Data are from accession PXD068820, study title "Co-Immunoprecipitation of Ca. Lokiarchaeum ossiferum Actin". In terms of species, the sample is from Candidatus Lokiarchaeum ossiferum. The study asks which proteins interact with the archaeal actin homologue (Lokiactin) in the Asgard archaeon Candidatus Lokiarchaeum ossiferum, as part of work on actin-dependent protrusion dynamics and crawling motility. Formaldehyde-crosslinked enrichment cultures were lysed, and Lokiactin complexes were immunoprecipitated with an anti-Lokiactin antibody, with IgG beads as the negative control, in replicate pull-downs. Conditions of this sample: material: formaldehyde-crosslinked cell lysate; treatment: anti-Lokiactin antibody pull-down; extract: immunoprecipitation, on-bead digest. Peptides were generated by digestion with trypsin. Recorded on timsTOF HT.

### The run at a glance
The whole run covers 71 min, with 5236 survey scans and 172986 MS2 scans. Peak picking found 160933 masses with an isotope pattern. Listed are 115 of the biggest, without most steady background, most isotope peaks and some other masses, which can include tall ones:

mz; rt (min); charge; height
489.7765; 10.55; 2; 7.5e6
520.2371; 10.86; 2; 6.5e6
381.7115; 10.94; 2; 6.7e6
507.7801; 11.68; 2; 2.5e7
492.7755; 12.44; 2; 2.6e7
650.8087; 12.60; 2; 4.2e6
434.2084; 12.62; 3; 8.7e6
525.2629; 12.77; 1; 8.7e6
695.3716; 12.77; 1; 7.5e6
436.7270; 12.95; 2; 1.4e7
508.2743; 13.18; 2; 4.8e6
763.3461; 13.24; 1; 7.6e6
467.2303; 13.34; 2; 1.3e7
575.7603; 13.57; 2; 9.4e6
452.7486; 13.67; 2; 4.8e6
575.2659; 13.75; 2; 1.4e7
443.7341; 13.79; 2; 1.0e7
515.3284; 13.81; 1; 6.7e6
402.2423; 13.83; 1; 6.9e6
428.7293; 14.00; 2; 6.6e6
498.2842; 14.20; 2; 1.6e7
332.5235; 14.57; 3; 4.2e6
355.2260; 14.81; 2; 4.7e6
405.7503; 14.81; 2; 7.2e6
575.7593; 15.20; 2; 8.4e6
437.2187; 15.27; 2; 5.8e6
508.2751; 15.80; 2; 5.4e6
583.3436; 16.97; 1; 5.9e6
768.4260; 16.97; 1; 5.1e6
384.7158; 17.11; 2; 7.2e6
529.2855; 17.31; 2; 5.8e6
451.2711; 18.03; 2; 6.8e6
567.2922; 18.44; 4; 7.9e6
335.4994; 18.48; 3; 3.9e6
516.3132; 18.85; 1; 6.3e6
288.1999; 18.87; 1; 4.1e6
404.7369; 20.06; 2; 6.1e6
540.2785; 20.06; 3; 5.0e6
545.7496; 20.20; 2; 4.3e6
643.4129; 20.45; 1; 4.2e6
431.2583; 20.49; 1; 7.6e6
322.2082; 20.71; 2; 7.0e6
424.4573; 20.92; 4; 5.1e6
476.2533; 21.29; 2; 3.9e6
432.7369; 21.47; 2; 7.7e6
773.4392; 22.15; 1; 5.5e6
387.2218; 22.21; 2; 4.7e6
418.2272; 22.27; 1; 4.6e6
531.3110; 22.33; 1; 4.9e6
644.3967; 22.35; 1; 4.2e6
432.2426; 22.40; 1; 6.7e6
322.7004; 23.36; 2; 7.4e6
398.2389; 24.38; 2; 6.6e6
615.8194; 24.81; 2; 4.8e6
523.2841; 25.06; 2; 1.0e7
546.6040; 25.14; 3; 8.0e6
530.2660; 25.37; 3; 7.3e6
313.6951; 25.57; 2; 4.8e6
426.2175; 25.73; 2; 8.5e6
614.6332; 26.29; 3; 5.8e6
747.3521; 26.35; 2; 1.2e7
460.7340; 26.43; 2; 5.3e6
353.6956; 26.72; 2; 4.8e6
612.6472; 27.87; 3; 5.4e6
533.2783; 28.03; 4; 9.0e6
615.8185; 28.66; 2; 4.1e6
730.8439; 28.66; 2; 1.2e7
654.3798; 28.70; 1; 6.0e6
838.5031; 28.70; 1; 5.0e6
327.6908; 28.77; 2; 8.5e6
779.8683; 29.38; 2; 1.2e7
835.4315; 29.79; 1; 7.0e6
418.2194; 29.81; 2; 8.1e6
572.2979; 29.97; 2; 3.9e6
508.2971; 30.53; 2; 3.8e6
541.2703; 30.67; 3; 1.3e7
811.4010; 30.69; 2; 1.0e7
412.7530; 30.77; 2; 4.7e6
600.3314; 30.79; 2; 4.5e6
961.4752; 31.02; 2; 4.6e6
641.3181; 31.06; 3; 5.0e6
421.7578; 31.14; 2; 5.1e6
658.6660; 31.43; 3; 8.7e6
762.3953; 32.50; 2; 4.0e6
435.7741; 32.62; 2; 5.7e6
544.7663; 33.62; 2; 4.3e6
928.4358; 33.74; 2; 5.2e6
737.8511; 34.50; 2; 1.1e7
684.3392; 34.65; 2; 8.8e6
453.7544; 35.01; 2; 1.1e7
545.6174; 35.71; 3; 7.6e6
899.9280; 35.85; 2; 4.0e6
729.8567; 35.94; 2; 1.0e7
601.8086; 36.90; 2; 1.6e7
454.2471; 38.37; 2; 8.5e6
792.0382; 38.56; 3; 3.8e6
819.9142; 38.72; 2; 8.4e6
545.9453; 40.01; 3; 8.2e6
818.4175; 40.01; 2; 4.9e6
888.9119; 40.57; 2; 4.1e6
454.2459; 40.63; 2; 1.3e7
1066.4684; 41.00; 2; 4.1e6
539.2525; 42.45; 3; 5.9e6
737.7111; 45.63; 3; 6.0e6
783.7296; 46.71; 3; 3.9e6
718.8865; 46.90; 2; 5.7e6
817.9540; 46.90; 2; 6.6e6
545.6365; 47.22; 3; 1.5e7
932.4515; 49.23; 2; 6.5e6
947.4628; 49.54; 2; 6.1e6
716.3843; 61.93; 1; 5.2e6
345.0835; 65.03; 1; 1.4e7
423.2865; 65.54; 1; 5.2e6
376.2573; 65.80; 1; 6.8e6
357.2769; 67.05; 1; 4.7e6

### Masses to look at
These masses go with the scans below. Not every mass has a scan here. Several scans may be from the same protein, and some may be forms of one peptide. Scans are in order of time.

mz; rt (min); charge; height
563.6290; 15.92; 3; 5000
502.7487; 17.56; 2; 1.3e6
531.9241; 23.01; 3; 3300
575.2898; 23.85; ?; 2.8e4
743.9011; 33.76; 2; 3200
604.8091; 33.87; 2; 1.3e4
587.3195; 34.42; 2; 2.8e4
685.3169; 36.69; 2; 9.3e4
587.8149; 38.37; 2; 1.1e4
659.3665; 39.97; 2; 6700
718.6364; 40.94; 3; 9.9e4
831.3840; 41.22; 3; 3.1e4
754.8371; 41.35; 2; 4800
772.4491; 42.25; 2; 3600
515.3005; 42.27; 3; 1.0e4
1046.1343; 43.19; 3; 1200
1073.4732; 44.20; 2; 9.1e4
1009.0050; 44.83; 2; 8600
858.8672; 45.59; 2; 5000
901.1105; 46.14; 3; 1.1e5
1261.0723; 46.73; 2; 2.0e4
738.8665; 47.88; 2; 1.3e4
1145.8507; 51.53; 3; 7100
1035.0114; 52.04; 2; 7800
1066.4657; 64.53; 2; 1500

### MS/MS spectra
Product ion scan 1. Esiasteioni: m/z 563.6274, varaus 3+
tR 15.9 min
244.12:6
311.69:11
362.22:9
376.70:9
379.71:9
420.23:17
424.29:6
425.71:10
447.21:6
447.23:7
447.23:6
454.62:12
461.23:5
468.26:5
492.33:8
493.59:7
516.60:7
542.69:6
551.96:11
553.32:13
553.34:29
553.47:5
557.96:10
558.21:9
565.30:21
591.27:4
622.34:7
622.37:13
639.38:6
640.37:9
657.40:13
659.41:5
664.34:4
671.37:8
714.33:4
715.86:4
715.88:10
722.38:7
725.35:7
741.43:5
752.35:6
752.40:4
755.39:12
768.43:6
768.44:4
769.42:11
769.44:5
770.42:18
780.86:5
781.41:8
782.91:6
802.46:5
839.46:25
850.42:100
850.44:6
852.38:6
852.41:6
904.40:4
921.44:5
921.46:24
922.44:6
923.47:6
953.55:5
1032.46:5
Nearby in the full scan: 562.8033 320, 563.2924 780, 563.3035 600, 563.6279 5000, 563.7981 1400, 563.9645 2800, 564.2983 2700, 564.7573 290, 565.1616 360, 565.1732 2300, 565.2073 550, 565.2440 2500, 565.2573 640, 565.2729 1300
Peak annotations: none
Top candidate: unidentified

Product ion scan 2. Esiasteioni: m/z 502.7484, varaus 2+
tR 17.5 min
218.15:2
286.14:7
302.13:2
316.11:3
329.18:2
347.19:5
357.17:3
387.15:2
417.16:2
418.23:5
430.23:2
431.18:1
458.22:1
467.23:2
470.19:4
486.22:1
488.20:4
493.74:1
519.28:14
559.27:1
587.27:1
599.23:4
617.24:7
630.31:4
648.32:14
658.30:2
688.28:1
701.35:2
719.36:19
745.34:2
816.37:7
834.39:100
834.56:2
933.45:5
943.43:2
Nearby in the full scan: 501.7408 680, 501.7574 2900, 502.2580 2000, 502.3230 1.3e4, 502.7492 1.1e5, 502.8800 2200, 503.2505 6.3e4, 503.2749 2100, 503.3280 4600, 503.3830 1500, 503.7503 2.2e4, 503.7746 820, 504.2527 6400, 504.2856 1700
Peak annotations:
218.15	y2
347.19	y3
418.23	y4
519.28	y5
648.32	y6
719.36	y7
834.39	y8
933.45	y9
467.23	y9++
286.14	b3
357.17	b4
486.22	b5
587.27	b6
658.30	b7
458.22	b9++
329.18	y3-H2O
630.31	y6-H2O
701.35	y7-H2O
816.37	y8-H2O
559.27	a6
493.74	prec-H2O++
302.13	int. AET
316.11	int. DAE
417.16	int. DAET
430.23	int. TAEK
431.18	int. ETAE
Top candidate: AVDAETAEKA [very strong]
Source protein: Immunoglobulin G-binding protein G (spg, P06654, Streptococcus sp.), a common contaminant

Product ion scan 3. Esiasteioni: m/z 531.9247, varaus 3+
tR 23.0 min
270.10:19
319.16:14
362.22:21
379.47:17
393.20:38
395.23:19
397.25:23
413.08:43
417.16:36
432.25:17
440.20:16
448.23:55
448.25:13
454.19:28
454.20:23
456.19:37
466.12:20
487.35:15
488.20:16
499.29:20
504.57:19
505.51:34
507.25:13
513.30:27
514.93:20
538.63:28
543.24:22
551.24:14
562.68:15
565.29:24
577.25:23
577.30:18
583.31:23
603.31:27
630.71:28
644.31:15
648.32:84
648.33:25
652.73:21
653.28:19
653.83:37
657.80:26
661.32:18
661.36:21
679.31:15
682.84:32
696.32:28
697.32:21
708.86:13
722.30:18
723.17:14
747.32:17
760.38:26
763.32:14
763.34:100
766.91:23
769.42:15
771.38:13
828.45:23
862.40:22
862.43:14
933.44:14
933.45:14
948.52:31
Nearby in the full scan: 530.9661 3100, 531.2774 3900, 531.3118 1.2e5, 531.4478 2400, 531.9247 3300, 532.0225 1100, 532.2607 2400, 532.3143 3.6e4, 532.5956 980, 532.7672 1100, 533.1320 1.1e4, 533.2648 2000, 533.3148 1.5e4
Peak annotations:
448.25	y4
648.32	y6
763.34	y7
862.43	y8
933.45	y9
603.31	y11++
653.83	y12++
661.32	b6
Top candidate: GETTTK(+43.01)AVDAETAEK [moderate]; (+43.01)-GETTTKAVDAETAEK [very weak]
Same sequence; the site is what is uncertain.
Source protein: Immunoglobulin G-binding protein G (spg, P06654, Streptococcus sp.), a common contaminant

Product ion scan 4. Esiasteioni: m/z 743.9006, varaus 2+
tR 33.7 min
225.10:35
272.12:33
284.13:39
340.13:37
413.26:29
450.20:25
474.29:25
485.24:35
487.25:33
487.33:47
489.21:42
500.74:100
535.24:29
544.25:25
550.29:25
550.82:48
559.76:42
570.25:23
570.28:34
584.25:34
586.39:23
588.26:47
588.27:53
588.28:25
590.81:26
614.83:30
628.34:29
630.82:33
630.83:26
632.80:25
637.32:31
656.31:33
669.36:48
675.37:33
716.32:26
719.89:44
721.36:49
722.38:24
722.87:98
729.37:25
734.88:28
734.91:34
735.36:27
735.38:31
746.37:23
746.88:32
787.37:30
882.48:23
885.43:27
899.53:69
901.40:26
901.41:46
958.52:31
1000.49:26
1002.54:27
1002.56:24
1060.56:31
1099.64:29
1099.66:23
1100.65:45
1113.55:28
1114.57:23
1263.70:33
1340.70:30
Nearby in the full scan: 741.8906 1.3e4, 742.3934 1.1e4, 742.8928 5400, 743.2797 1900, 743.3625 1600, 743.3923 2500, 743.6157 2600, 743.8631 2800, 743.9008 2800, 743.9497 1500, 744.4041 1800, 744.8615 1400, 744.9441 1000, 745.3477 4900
Peak annotations:
487.33	y4
586.39	y5
899.53	y8
1099.64	y10
675.37	y12++
225.10	b2
489.21	b4
588.28	b5
716.32	b6
787.37	b7
901.41	b8
1000.49	b9
500.74	b9++
1113.55	b10
1340.70	b12
570.28	b5-H2O
734.91	prec-H2O++
735.38	prec-NH3++
Top candidate: HSYTVQANVILNK [very strong]
Source protein: 2,3,4,5-tetrahydropyridine-2,6-dicarboxylate N-acetyltransferase (NEF87_003613, A0ABY6HVG8)

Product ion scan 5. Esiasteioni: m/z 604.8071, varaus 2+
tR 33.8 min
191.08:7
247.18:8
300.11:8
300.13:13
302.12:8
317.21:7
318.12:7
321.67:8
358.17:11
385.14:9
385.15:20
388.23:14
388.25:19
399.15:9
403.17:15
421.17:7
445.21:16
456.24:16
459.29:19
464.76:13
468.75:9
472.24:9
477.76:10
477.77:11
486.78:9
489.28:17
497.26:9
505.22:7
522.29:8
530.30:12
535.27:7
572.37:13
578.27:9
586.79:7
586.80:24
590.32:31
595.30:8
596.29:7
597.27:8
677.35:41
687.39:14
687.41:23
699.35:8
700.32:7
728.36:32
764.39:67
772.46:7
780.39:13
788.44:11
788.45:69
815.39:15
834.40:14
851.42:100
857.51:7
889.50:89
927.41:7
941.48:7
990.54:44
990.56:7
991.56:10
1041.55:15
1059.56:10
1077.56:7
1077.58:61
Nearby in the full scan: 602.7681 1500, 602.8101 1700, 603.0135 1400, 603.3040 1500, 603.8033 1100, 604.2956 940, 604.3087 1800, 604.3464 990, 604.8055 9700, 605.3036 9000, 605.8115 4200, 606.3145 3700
Peak annotations:
317.21	y3
388.25	y4
459.29	y5
572.37	y6
687.41	y7
788.45	y8
889.50	y9
990.54	y10
1077.58	y11
421.17	b4
486.78	y10-H2O++
1059.56	y11-H2O
530.30	y11-H2O++
302.12	b3-H2O
403.17	b4-H2O
191.08	a2
596.29	prec-NH3++
Top candidate: MSTTTDLAAAVK [very strong]
Source protein: Fatty acid oxidation complex subunit alpha (NEF87_005038, A0ABY6HZE6)

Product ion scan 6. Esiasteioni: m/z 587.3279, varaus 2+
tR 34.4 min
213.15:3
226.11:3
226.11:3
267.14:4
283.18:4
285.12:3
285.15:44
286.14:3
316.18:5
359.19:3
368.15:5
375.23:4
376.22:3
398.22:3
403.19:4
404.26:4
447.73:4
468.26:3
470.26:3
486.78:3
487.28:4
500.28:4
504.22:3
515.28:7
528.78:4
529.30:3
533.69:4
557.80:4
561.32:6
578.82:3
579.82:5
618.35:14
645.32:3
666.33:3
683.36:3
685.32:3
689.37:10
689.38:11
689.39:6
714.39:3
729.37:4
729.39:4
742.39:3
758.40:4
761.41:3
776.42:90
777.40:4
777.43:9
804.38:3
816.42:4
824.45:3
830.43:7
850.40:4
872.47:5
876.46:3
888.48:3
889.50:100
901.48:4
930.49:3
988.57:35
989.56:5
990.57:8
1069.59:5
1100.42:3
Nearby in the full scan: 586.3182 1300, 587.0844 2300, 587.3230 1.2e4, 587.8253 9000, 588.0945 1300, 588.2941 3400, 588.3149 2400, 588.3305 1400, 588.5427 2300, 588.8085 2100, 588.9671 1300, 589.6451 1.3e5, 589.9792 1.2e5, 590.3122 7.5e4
Peak annotations:
375.23	y3
561.32	y5
618.35	y6
689.38	y7
776.42	y8
889.50	y9
988.57	y10
285.15	b3
758.40	y8-H2O
872.47	y9-NH3
267.14	b3-H2O
578.82	prec-NH3++
Top candidate: NAVISAGSVIDK [very strong]
Source protein: 2,3,4,5-tetrahydropyridine-2,6-dicarboxylate N-acetyltransferase (NEF87_003613, A0ABY6HVG8)

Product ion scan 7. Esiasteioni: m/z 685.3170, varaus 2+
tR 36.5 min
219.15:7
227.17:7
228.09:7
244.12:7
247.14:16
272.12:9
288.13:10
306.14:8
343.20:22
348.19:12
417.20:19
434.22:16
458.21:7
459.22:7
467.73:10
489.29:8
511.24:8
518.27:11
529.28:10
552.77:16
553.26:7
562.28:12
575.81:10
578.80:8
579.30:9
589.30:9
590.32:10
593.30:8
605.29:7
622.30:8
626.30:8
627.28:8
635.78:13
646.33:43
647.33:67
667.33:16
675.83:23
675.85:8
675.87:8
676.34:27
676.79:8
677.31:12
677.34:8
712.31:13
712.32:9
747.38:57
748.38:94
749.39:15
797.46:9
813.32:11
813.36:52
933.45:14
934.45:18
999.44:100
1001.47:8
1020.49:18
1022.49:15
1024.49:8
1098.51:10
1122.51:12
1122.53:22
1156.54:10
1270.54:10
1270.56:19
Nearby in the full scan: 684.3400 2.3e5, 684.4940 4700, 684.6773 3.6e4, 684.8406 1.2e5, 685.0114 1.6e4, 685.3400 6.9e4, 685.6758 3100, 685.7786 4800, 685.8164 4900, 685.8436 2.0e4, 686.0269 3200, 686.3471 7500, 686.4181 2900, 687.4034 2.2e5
Peak annotations:
434.22	y4
712.31	y6
813.36	y7
999.44	y8
1098.51	y9
1270.56	y11
635.78	y11++
272.12	b3
417.20	y4-NH3
627.28	y11-NH3++
676.79	prec-NH3++
Top candidate: VDGVWTYDDATK [very strong]
Source protein: Immunoglobulin G-binding protein G (spg, P06654, Streptococcus sp.), a common contaminant

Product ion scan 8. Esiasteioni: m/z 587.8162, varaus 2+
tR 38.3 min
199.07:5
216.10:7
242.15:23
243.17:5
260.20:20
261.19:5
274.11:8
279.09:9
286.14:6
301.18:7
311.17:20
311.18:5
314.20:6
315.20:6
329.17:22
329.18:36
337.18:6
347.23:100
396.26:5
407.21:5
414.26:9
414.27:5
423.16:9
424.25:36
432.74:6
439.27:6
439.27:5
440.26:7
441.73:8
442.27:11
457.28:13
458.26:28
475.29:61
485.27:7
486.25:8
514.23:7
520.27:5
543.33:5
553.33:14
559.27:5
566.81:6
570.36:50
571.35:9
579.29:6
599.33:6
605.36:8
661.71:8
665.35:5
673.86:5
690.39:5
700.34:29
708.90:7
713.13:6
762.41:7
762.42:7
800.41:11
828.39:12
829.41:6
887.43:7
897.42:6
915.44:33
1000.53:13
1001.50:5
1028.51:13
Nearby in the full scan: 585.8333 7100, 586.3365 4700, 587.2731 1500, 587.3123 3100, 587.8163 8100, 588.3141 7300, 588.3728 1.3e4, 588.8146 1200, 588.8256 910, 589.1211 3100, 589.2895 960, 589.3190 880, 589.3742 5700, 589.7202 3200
Peak annotations: none
Top candidate: no reliable match

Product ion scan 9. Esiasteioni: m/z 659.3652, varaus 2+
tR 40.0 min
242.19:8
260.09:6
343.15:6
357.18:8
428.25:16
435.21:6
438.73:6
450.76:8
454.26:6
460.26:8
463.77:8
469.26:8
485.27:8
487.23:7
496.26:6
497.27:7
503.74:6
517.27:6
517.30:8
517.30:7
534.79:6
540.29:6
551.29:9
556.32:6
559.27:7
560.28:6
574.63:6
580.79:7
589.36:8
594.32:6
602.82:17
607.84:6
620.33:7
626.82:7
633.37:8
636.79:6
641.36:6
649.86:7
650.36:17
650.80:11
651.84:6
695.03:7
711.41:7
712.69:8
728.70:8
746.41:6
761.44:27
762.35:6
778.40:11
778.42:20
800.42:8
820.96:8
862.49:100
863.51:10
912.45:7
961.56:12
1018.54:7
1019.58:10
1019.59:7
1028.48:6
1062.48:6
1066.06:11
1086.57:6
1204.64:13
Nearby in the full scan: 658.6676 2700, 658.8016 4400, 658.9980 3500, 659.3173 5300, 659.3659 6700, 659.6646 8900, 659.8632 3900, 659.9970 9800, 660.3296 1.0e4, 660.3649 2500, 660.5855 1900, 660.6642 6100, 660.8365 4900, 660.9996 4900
Peak annotations:
589.36	y5
761.44	y7
862.49	y8
961.56	y9
1204.64	y12
602.82	y12++
357.18	b4
650.36	prec-H2O++
Top candidate: LGEGVTTASILEK [strong]
Source protein: Fatty acid oxidation complex subunit alpha (NEF87_005038, A0ABY6HZE6)

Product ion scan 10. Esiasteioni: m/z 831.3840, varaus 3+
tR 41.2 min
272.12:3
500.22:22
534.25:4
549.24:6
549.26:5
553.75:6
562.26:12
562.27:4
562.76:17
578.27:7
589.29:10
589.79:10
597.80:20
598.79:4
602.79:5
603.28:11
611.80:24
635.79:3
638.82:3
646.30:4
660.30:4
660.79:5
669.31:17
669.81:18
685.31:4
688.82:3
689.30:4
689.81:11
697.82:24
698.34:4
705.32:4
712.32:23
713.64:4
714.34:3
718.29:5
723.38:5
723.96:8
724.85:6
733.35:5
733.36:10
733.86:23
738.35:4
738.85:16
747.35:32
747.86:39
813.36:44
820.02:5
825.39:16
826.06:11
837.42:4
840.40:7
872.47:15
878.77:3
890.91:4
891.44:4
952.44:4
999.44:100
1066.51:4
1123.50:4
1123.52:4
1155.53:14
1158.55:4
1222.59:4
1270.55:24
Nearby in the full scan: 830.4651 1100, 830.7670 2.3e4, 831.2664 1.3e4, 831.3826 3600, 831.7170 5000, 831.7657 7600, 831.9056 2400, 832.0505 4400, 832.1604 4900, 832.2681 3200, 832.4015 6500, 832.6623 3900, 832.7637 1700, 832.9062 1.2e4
Compared with scan 7, this peptide measures about 1122.51 Da heavier. Shared peaks include that scan's y6, y7, y8, y11 and y11++.
Peak annotations:
549.26	y5
712.32	y6
813.36	y7
999.44	y8
500.22	y8++
1155.53	y10
578.27	y10++
1270.55	y11
635.79	y11++
685.31	y12++
723.38	b6
837.42	b7
952.44	b8
1066.51	b9
1123.52	b10
562.26	b10++
1222.59	b11
611.80	b11++
669.31	b12++
697.82	b13++
747.35	b14++
840.40	b15++
890.91	b16++
705.32	y13-NH3++
553.75	b10-NH3++
602.79	b11-H2O++
603.28	b11-NH3++
660.30	b12-H2O++
660.79	b12-NH3++
688.82	b13-H2O++
689.30	b13-NH3++
738.35	b14-H2O++
738.85	b14-NH3++
825.39	prec-H2O+++
562.76	b10++ M+1
669.81	b12++ M+1
747.86	b14++ M+1
Top candidate: AFK(+14.02)QYANDNGVDGVWTYDDATK [moderate]
Source protein: Immunoglobulin G-binding protein G (spg, P06654, Streptococcus sp.), a common contaminant, if the peptide is right

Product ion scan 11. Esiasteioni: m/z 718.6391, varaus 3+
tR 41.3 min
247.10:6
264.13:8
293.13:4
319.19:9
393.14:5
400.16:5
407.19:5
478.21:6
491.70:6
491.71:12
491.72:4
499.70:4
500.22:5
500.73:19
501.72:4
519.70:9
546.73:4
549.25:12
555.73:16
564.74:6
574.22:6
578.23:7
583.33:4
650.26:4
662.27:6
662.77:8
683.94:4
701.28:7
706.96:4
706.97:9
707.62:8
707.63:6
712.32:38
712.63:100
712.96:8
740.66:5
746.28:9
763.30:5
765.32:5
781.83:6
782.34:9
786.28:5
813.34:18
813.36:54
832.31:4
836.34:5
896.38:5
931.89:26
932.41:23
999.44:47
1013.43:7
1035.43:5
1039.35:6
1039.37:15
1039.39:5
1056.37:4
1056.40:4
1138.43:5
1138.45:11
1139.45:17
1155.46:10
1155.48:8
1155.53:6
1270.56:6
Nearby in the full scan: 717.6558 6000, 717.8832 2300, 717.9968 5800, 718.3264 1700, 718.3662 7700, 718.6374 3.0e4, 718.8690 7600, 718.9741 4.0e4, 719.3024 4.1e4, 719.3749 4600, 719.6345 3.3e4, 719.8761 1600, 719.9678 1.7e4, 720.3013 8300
Peak annotations: none
Top candidate: unknown

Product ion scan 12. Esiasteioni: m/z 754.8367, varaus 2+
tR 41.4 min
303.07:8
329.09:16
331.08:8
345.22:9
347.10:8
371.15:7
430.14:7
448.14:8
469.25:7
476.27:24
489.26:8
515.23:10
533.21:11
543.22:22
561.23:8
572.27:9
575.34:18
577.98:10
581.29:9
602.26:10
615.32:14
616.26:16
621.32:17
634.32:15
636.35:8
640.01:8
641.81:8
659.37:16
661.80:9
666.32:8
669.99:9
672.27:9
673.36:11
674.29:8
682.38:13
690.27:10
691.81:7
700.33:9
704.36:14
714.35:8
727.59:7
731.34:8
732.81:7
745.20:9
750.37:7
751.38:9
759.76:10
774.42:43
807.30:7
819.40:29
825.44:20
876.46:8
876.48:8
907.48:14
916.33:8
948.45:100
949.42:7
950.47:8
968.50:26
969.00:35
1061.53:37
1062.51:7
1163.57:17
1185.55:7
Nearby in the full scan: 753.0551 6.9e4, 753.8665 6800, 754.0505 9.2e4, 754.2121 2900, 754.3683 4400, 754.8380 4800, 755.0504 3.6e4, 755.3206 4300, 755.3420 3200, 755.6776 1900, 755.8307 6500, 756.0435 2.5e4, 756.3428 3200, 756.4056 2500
Peak annotations:
345.22	y3
476.27	y4
575.34	y5
704.36	y6
819.40	y7
948.45	y8
1061.53	y9
661.80	y11++
347.10	b3
448.14	b4
561.23	b5
690.27	b6
329.09	b3-H2O
430.14	b4-H2O
543.22	b5-H2O
672.27	b6-H2O
916.33	b8-H2O
Top candidate: EGC(+57.02)TIEDEVMIGR [very strong]
Source protein: 2,3,4,5-tetrahydropyridine-2,6-dicarboxylate N-acetyltransferase (NEF87_003613, A0ABY6HVG8)

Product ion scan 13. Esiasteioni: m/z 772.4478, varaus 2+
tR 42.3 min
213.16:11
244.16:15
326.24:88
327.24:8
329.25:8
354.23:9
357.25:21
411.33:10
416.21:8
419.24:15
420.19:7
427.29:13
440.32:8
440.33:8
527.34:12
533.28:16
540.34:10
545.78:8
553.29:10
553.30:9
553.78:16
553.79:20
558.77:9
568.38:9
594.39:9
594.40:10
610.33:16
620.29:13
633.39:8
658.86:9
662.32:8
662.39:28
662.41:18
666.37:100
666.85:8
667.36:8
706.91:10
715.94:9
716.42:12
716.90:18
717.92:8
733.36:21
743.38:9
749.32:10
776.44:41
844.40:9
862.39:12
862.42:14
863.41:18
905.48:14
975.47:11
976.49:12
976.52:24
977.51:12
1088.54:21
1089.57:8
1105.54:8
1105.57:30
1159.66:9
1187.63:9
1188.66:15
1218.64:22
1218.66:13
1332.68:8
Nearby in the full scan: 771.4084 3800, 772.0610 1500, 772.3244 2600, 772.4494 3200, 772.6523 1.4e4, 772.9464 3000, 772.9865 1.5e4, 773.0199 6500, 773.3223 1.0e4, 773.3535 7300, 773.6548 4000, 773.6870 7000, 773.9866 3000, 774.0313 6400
Peak annotations:
357.25	y3
662.39	y6
776.44	y7
905.48	y8
976.52	y9
1105.57	y10
553.29	y10++
1218.64	y11
666.37	y12++
213.16	b2
326.24	b3
568.38	b5
1187.63	b11
1088.54	y10-NH3
706.91	y13-H2O++
Top candidate: IVLLEAENPAHIPK [very strong]
Source protein: 50S ribosomal protein L10e (NEF87_000099, A0ABY6HMU7)

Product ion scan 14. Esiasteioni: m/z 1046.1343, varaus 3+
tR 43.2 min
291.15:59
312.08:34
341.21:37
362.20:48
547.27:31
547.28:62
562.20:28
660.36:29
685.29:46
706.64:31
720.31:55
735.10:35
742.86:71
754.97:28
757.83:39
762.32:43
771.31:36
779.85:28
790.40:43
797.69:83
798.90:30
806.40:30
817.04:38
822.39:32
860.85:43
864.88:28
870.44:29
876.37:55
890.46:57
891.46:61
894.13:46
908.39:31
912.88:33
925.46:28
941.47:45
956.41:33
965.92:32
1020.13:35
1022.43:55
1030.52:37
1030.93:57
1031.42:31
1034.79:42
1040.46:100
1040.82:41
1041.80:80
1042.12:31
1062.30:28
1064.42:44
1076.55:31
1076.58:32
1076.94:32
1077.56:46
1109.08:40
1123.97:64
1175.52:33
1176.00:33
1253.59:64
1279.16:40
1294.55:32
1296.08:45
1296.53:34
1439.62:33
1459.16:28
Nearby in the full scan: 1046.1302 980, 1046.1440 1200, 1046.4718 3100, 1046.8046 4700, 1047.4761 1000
Peak annotations:
362.20	y4
547.28	y6
660.36	y7
890.46	y9
1076.55	y11
941.47	y19++
562.20	b5
1439.62	b13
720.31	b13++
1030.93	b19++
1123.97	b21++
762.32	b14-NH3++
912.88	b17-H2O++
956.41	b18-H2O++
1022.43	b19-NH3++
1040.46	prec-NH3+++
Top candidate: TC(+57.02)ADNAPDHC(+57.02)IIATNTSSMSVTEIANASGK [strong]
Source protein: Fatty acid oxidation complex subunit alpha (NEF87_005038, A0ABY6HZE6)

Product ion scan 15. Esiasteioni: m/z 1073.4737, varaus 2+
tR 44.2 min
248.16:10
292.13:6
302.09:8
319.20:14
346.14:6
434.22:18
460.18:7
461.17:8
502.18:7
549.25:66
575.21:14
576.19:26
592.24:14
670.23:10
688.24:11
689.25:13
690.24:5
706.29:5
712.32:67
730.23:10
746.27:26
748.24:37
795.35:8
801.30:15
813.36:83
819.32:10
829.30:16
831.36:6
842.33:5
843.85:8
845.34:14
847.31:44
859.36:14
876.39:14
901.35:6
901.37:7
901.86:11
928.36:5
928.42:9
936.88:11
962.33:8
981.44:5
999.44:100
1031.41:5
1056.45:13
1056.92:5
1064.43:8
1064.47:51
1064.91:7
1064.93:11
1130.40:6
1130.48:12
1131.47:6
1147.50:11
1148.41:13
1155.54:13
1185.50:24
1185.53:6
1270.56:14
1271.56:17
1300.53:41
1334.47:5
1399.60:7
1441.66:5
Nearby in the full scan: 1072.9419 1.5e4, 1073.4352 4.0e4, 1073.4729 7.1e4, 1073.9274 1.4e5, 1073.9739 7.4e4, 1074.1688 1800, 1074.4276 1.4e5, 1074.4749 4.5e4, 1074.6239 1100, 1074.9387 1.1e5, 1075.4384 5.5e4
Peak annotations: none
Top candidate: no peptide assigned

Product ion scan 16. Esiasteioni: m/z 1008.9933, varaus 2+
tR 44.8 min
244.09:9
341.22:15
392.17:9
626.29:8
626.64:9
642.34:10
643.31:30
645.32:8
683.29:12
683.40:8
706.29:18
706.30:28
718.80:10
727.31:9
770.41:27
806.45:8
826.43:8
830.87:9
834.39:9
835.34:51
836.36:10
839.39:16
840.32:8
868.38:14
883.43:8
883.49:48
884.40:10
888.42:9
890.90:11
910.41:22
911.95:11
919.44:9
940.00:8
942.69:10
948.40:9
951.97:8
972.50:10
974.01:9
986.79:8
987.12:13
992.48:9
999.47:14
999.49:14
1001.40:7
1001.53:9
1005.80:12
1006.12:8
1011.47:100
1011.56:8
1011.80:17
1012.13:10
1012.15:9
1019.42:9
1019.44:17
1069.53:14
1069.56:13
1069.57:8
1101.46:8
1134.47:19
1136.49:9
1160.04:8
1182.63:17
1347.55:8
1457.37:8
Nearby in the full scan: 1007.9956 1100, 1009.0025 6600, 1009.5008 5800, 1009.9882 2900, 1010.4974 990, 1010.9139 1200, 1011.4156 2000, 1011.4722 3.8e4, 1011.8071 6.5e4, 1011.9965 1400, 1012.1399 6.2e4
Peak annotations:
392.17	y3
706.29	y6
835.34	y7
948.40	y8
1019.44	y9
1134.47	y10
888.42	y16++
341.22	b4
642.34	b7
770.41	b8
883.49	b9
1069.56	b11
1182.63	b12
Top candidate: AGIVTAEQLDAIEANEGC(+57.02)R [very strong]
Source protein: Fatty acid oxidation complex subunit alpha (NEF87_005038, A0ABY6HZE6)

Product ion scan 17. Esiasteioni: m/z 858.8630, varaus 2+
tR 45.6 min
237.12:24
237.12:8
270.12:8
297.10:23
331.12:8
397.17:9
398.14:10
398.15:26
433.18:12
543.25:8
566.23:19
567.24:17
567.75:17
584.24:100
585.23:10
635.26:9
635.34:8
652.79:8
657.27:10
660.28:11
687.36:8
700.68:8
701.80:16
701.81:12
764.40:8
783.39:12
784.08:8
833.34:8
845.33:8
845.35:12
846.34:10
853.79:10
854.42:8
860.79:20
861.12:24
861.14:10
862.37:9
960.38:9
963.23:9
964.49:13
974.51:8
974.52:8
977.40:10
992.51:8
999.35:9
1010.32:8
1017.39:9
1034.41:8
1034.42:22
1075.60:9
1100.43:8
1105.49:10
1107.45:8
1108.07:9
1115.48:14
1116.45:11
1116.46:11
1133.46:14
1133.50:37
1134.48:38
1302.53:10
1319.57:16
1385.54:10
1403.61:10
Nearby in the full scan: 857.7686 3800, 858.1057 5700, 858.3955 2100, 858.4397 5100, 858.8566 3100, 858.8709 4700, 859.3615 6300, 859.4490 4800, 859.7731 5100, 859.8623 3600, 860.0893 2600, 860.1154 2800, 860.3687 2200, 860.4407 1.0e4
Peak annotations:
398.15	y3
584.24	y4
862.37	b8
977.40	b9
1034.42	b10
1133.50	b11
1319.57	b12
566.23	y4-H2O
845.35	b8-NH3
960.38	b9-NH3
1017.39	b10-NH3
1115.48	b11-H2O
1116.46	b11-NH3
1302.53	b12-NH3
1403.61	b13-NH3
1105.49	a11
Top candidate: QYANDNGVDGVWTYD [strong]
Source protein: Immunoglobulin G-binding protein G (spg, P06654, Streptococcus sp.), a common contaminant

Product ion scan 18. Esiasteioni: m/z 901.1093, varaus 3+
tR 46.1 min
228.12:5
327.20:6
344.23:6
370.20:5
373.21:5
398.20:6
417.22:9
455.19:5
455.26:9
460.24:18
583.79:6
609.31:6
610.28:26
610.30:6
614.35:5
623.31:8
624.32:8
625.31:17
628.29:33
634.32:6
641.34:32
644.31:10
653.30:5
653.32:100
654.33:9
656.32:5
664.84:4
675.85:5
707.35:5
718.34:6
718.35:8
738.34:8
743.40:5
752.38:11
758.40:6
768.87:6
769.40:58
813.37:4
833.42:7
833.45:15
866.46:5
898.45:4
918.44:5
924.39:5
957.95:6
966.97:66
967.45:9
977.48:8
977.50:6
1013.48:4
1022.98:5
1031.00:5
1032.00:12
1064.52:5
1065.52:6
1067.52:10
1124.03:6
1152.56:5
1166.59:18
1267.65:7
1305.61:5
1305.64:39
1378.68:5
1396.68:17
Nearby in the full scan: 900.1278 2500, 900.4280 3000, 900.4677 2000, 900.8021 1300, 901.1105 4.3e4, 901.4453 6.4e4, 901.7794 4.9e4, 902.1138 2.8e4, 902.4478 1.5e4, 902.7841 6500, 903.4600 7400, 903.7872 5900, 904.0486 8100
Peak annotations: none
Top candidate: no reliable match

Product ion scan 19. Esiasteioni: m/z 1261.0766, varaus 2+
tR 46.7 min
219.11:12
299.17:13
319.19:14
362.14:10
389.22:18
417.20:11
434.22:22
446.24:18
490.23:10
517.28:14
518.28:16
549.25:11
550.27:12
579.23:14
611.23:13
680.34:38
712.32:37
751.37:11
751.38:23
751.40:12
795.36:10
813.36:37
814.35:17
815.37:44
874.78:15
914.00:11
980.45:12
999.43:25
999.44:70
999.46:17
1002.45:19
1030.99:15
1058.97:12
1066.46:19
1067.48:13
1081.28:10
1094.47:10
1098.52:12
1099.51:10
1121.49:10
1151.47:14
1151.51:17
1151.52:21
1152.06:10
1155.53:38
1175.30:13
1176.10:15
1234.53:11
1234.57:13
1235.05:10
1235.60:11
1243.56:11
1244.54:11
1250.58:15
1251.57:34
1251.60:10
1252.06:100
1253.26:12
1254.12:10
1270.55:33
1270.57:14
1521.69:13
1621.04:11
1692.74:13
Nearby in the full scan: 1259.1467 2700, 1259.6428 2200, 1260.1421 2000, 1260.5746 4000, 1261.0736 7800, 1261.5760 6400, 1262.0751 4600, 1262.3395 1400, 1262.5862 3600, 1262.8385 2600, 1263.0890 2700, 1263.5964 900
Compared with scan 7, this peptide measures about 1151.52 Da heavier. Recurring here: that scan's y4, y6, y7, y8, y9 and y11.
Peak annotations:
319.19	y3
434.22	y4
549.25	y5
712.32	y6
813.36	y7
999.44	y8
1098.52	y9
1155.53	y10
1270.55	y11
1002.45	y18++
1066.46	y19++
518.28	b4
1251.57	b11
417.20	y4-NH3
795.36	y7-H2O
1234.53	b11-NH3
1252.06	prec-H2O++
Top candidate: AFK(+43.01)QYANDNGVDGVWTYDDATK [strong]
Source protein: Immunoglobulin G-binding protein G (spg, P06654, Streptococcus sp.), a common contaminant

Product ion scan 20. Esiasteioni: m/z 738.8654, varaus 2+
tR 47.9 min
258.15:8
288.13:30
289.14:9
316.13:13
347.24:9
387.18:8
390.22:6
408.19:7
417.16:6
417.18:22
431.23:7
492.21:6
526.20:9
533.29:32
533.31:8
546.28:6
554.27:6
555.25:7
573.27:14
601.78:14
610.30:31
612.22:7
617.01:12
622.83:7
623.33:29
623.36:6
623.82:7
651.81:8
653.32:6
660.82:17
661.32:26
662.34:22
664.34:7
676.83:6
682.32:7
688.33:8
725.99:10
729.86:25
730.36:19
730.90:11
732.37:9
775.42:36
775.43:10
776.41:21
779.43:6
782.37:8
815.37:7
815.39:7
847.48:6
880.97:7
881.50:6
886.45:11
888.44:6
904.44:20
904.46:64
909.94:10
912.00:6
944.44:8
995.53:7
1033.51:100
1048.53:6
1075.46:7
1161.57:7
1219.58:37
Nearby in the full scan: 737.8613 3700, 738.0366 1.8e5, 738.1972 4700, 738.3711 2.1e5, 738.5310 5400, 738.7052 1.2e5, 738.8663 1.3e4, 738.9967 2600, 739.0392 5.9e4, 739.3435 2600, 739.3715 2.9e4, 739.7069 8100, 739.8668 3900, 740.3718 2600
Peak annotations:
533.29	y5
662.34	y6
775.42	y7
904.46	y8
1033.51	y9
1219.58	y10
610.30	y10++
660.82	y11++
258.15	b3
573.27	b5
815.39	b7
944.44	b8
886.45	y8-H2O
601.78	y10-NH3++
651.81	y11-H2O++
555.25	b5-H2O
729.86	prec-H2O++
730.36	prec-NH3++
316.13	int. WE
417.16	int. EADT
417.18	int. TWE
661.32	y11++ M+1
Top candidate: GVTWEELEADTVK [very strong]
Source protein: Fatty acid oxidation complex subunit alpha (NEF87_005038, A0ABY6HZE6)

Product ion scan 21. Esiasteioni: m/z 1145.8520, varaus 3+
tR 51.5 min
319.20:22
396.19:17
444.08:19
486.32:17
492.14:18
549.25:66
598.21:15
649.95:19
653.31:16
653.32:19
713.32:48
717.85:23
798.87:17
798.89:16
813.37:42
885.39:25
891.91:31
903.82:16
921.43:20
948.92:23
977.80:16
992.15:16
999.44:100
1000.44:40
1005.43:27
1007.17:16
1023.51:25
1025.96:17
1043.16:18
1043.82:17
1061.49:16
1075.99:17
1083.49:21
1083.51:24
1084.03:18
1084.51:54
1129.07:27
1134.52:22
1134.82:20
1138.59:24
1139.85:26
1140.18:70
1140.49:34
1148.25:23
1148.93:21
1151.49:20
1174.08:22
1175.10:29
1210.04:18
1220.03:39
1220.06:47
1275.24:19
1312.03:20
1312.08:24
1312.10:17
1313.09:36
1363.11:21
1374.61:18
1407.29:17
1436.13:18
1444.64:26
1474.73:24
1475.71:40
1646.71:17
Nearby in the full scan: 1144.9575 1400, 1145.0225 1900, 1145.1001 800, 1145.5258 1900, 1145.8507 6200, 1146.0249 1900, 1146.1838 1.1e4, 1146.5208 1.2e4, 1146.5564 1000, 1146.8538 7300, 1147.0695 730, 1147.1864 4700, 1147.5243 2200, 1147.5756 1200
Peak annotations:
319.20	y3
549.25	y5
813.37	y7
999.44	y8
885.39	y16++
1083.51	b20++
1312.10	b24++
1139.85	prec-H2O+++
1140.18	prec-NH3+++
Top candidate: AVDAETAEK(+43.01)AFKQYANDNGVDGVWTYDDATK [very weak]; AVDAETAEKAFK(+43.01)QYANDNGVDGVWTYDDATK [very weak]
Same sequence; the site is what is uncertain.
Source protein: Immunoglobulin G-binding protein G (spg, P06654, Streptococcus sp.), a common contaminant, if the peptide is right

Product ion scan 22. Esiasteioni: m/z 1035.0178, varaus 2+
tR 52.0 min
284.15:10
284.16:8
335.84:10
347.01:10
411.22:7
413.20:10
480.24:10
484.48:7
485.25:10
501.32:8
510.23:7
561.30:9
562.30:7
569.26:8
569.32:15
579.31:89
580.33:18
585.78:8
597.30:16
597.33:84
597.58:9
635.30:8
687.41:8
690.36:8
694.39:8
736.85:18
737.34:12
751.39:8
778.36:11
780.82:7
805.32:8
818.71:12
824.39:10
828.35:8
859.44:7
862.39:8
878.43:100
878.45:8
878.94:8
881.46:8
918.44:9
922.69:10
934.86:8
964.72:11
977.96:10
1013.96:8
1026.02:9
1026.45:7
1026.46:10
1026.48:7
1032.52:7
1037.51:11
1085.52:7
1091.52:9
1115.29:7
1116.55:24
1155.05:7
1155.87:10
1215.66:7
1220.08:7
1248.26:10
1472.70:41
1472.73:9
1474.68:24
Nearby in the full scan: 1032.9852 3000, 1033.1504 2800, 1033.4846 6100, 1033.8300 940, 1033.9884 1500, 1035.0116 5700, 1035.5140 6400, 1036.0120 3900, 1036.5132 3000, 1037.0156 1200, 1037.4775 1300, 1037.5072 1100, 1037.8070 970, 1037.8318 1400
Peak annotations:
1116.55	y10
1472.70	y14
736.85	y14++
878.43	y17++
411.22	b4
597.33	b6
694.39	b7
751.39	b8
585.78	y11-NH3++
579.31	b6-H2O
1032.52	b11-H2O
1026.02	prec-H2O++
Top candidate: EALPSVPGMAPGEEISDLEK [strong]
Source protein: Snf7 family protein (NEF87_001478, A0ABY6HNU2)

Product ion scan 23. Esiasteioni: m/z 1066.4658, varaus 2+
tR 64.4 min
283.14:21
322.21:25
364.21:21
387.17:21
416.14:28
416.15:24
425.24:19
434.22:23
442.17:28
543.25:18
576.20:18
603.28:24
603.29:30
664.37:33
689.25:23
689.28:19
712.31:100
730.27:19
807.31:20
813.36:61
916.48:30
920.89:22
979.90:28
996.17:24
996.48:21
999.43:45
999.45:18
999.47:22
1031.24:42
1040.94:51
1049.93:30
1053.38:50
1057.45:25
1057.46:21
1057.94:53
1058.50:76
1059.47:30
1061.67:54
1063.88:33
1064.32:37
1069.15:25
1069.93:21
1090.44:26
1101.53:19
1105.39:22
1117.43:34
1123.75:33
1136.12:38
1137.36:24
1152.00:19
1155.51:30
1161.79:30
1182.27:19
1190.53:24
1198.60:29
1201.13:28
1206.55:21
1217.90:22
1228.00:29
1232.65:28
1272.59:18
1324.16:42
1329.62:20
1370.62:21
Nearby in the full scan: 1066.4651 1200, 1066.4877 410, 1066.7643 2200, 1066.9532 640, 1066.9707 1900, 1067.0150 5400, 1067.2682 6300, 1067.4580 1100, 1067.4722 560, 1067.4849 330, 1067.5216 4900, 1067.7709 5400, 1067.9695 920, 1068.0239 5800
Compared with scan 7, this peptide measures about 762.30 Da heavier. The peaks in common include that scan's y4, y6, y7 and y8.
Peak annotations:
434.22	y4
712.31	y6
813.36	y7
999.45	y8
1155.51	y10
920.89	y17++
689.25	b6-NH3
1057.46	prec-H2O++
1057.94	prec-NH3++
Top candidate: QYANDNGVDGVWTYDDATK [strong]
Source protein: Immunoglobulin G-binding protein G (spg, P06654, Streptococcus sp.), a common contaminant

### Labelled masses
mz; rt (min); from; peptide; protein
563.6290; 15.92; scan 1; no label; -
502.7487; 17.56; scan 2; AVDAETAEKA; spg of Streptococcus sp., a contaminant
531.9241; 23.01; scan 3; GETTTK(+43.01)AVDAETAEK (site uncertain); spg of Streptococcus sp., a contaminant
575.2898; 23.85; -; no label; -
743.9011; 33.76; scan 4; HSYTVQANVILNK; 2,3,4,5-tetrahydropyridine-2,6-dicarboxylate N-acetyltransferase (A0ABY6HVG8)
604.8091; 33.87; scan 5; MSTTTDLAAAVK; Fatty acid oxidation complex subunit alpha (A0ABY6HZE6)
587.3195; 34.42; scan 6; NAVISAGSVIDK; 2,3,4,5-tetrahydropyridine-2,6-dicarboxylate N-acetyltransferase (A0ABY6HVG8)
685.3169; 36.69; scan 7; VDGVWTYDDATK; spg of Streptococcus sp., a contaminant
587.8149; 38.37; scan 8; no label; -
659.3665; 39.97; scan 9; LGEGVTTASILEK; Fatty acid oxidation complex subunit alpha (A0ABY6HZE6)
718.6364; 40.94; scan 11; no label; -
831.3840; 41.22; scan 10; AFK(+14.02)QYANDNGVDGVWTYDDATK (uncertain); spg of Streptococcus sp., a contaminant, if the peptide is right
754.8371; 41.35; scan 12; EGC(+57.02)TIEDEVMIGR; 2,3,4,5-tetrahydropyridine-2,6-dicarboxylate N-acetyltransferase (A0ABY6HVG8)
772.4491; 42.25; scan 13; IVLLEAENPAHIPK; 50S ribosomal protein L10e (A0ABY6HMU7)
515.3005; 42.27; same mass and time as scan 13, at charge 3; IVLLEAENPAHIPK; 50S ribosomal protein L10e (A0ABY6HMU7)
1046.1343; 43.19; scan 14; TC(+57.02)ADNAPDHC(+57.02)IIATNTSSMSVTEIANASGK; Fatty acid oxidation complex subunit alpha (A0ABY6HZE6)
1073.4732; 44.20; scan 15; no label; -
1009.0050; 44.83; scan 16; AGIVTAEQLDAIEANEGC(+57.02)R; Fatty acid oxidation complex subunit alpha (A0ABY6HZE6)
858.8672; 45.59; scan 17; QYANDNGVDGVWTYD; spg of Streptococcus sp., a contaminant
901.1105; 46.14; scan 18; no label; -
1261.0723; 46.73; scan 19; AFK(+43.01)QYANDNGVDGVWTYDDATK; spg of Streptococcus sp., a contaminant
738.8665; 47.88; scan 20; GVTWEELEADTVK; Fatty acid oxidation complex subunit alpha (A0ABY6HZE6)
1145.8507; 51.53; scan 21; AVDAETAEK(+43.01)AFKQYANDNGVDGVWTYDDATK (only a guess); spg of Streptococcus sp., a contaminant, if the peptide is right
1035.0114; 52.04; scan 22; EALPSVPGMAPGEEISDLEK; Snf7 family protein (A0ABY6HNU2)
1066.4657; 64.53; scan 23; QYANDNGVDGVWTYDDATK; spg of Streptococcus sp., a contaminant

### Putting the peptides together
- Scans 2, 3, 7, 17, 19 and 23: 6 peptides of Immunoglobulin G-binding protein G (spg, P06654, Streptococcus sp.), a common contaminant. These scans cover residues 310-346 of its 448 residues. Scans 10 and 21 may belong here too.
- Scans 4, 6 and 12: 3 peptides of 2,3,4,5-tetrahydropyridine-2,6-dicarboxylate N-acetyltransferase (NEF87_003613, A0ABY6HVG8). These scans cover residues 6-18, 72-84 and 163-174 of its 215 residues.
- Scans 5, 9, 14, 16 and 20: 5 peptides of Fatty acid oxidation complex subunit alpha (NEF87_005038, A0ABY6HZE6). These scans cover residues 59-83, 105-134, 218-230 and 303-321 of its 389 residues.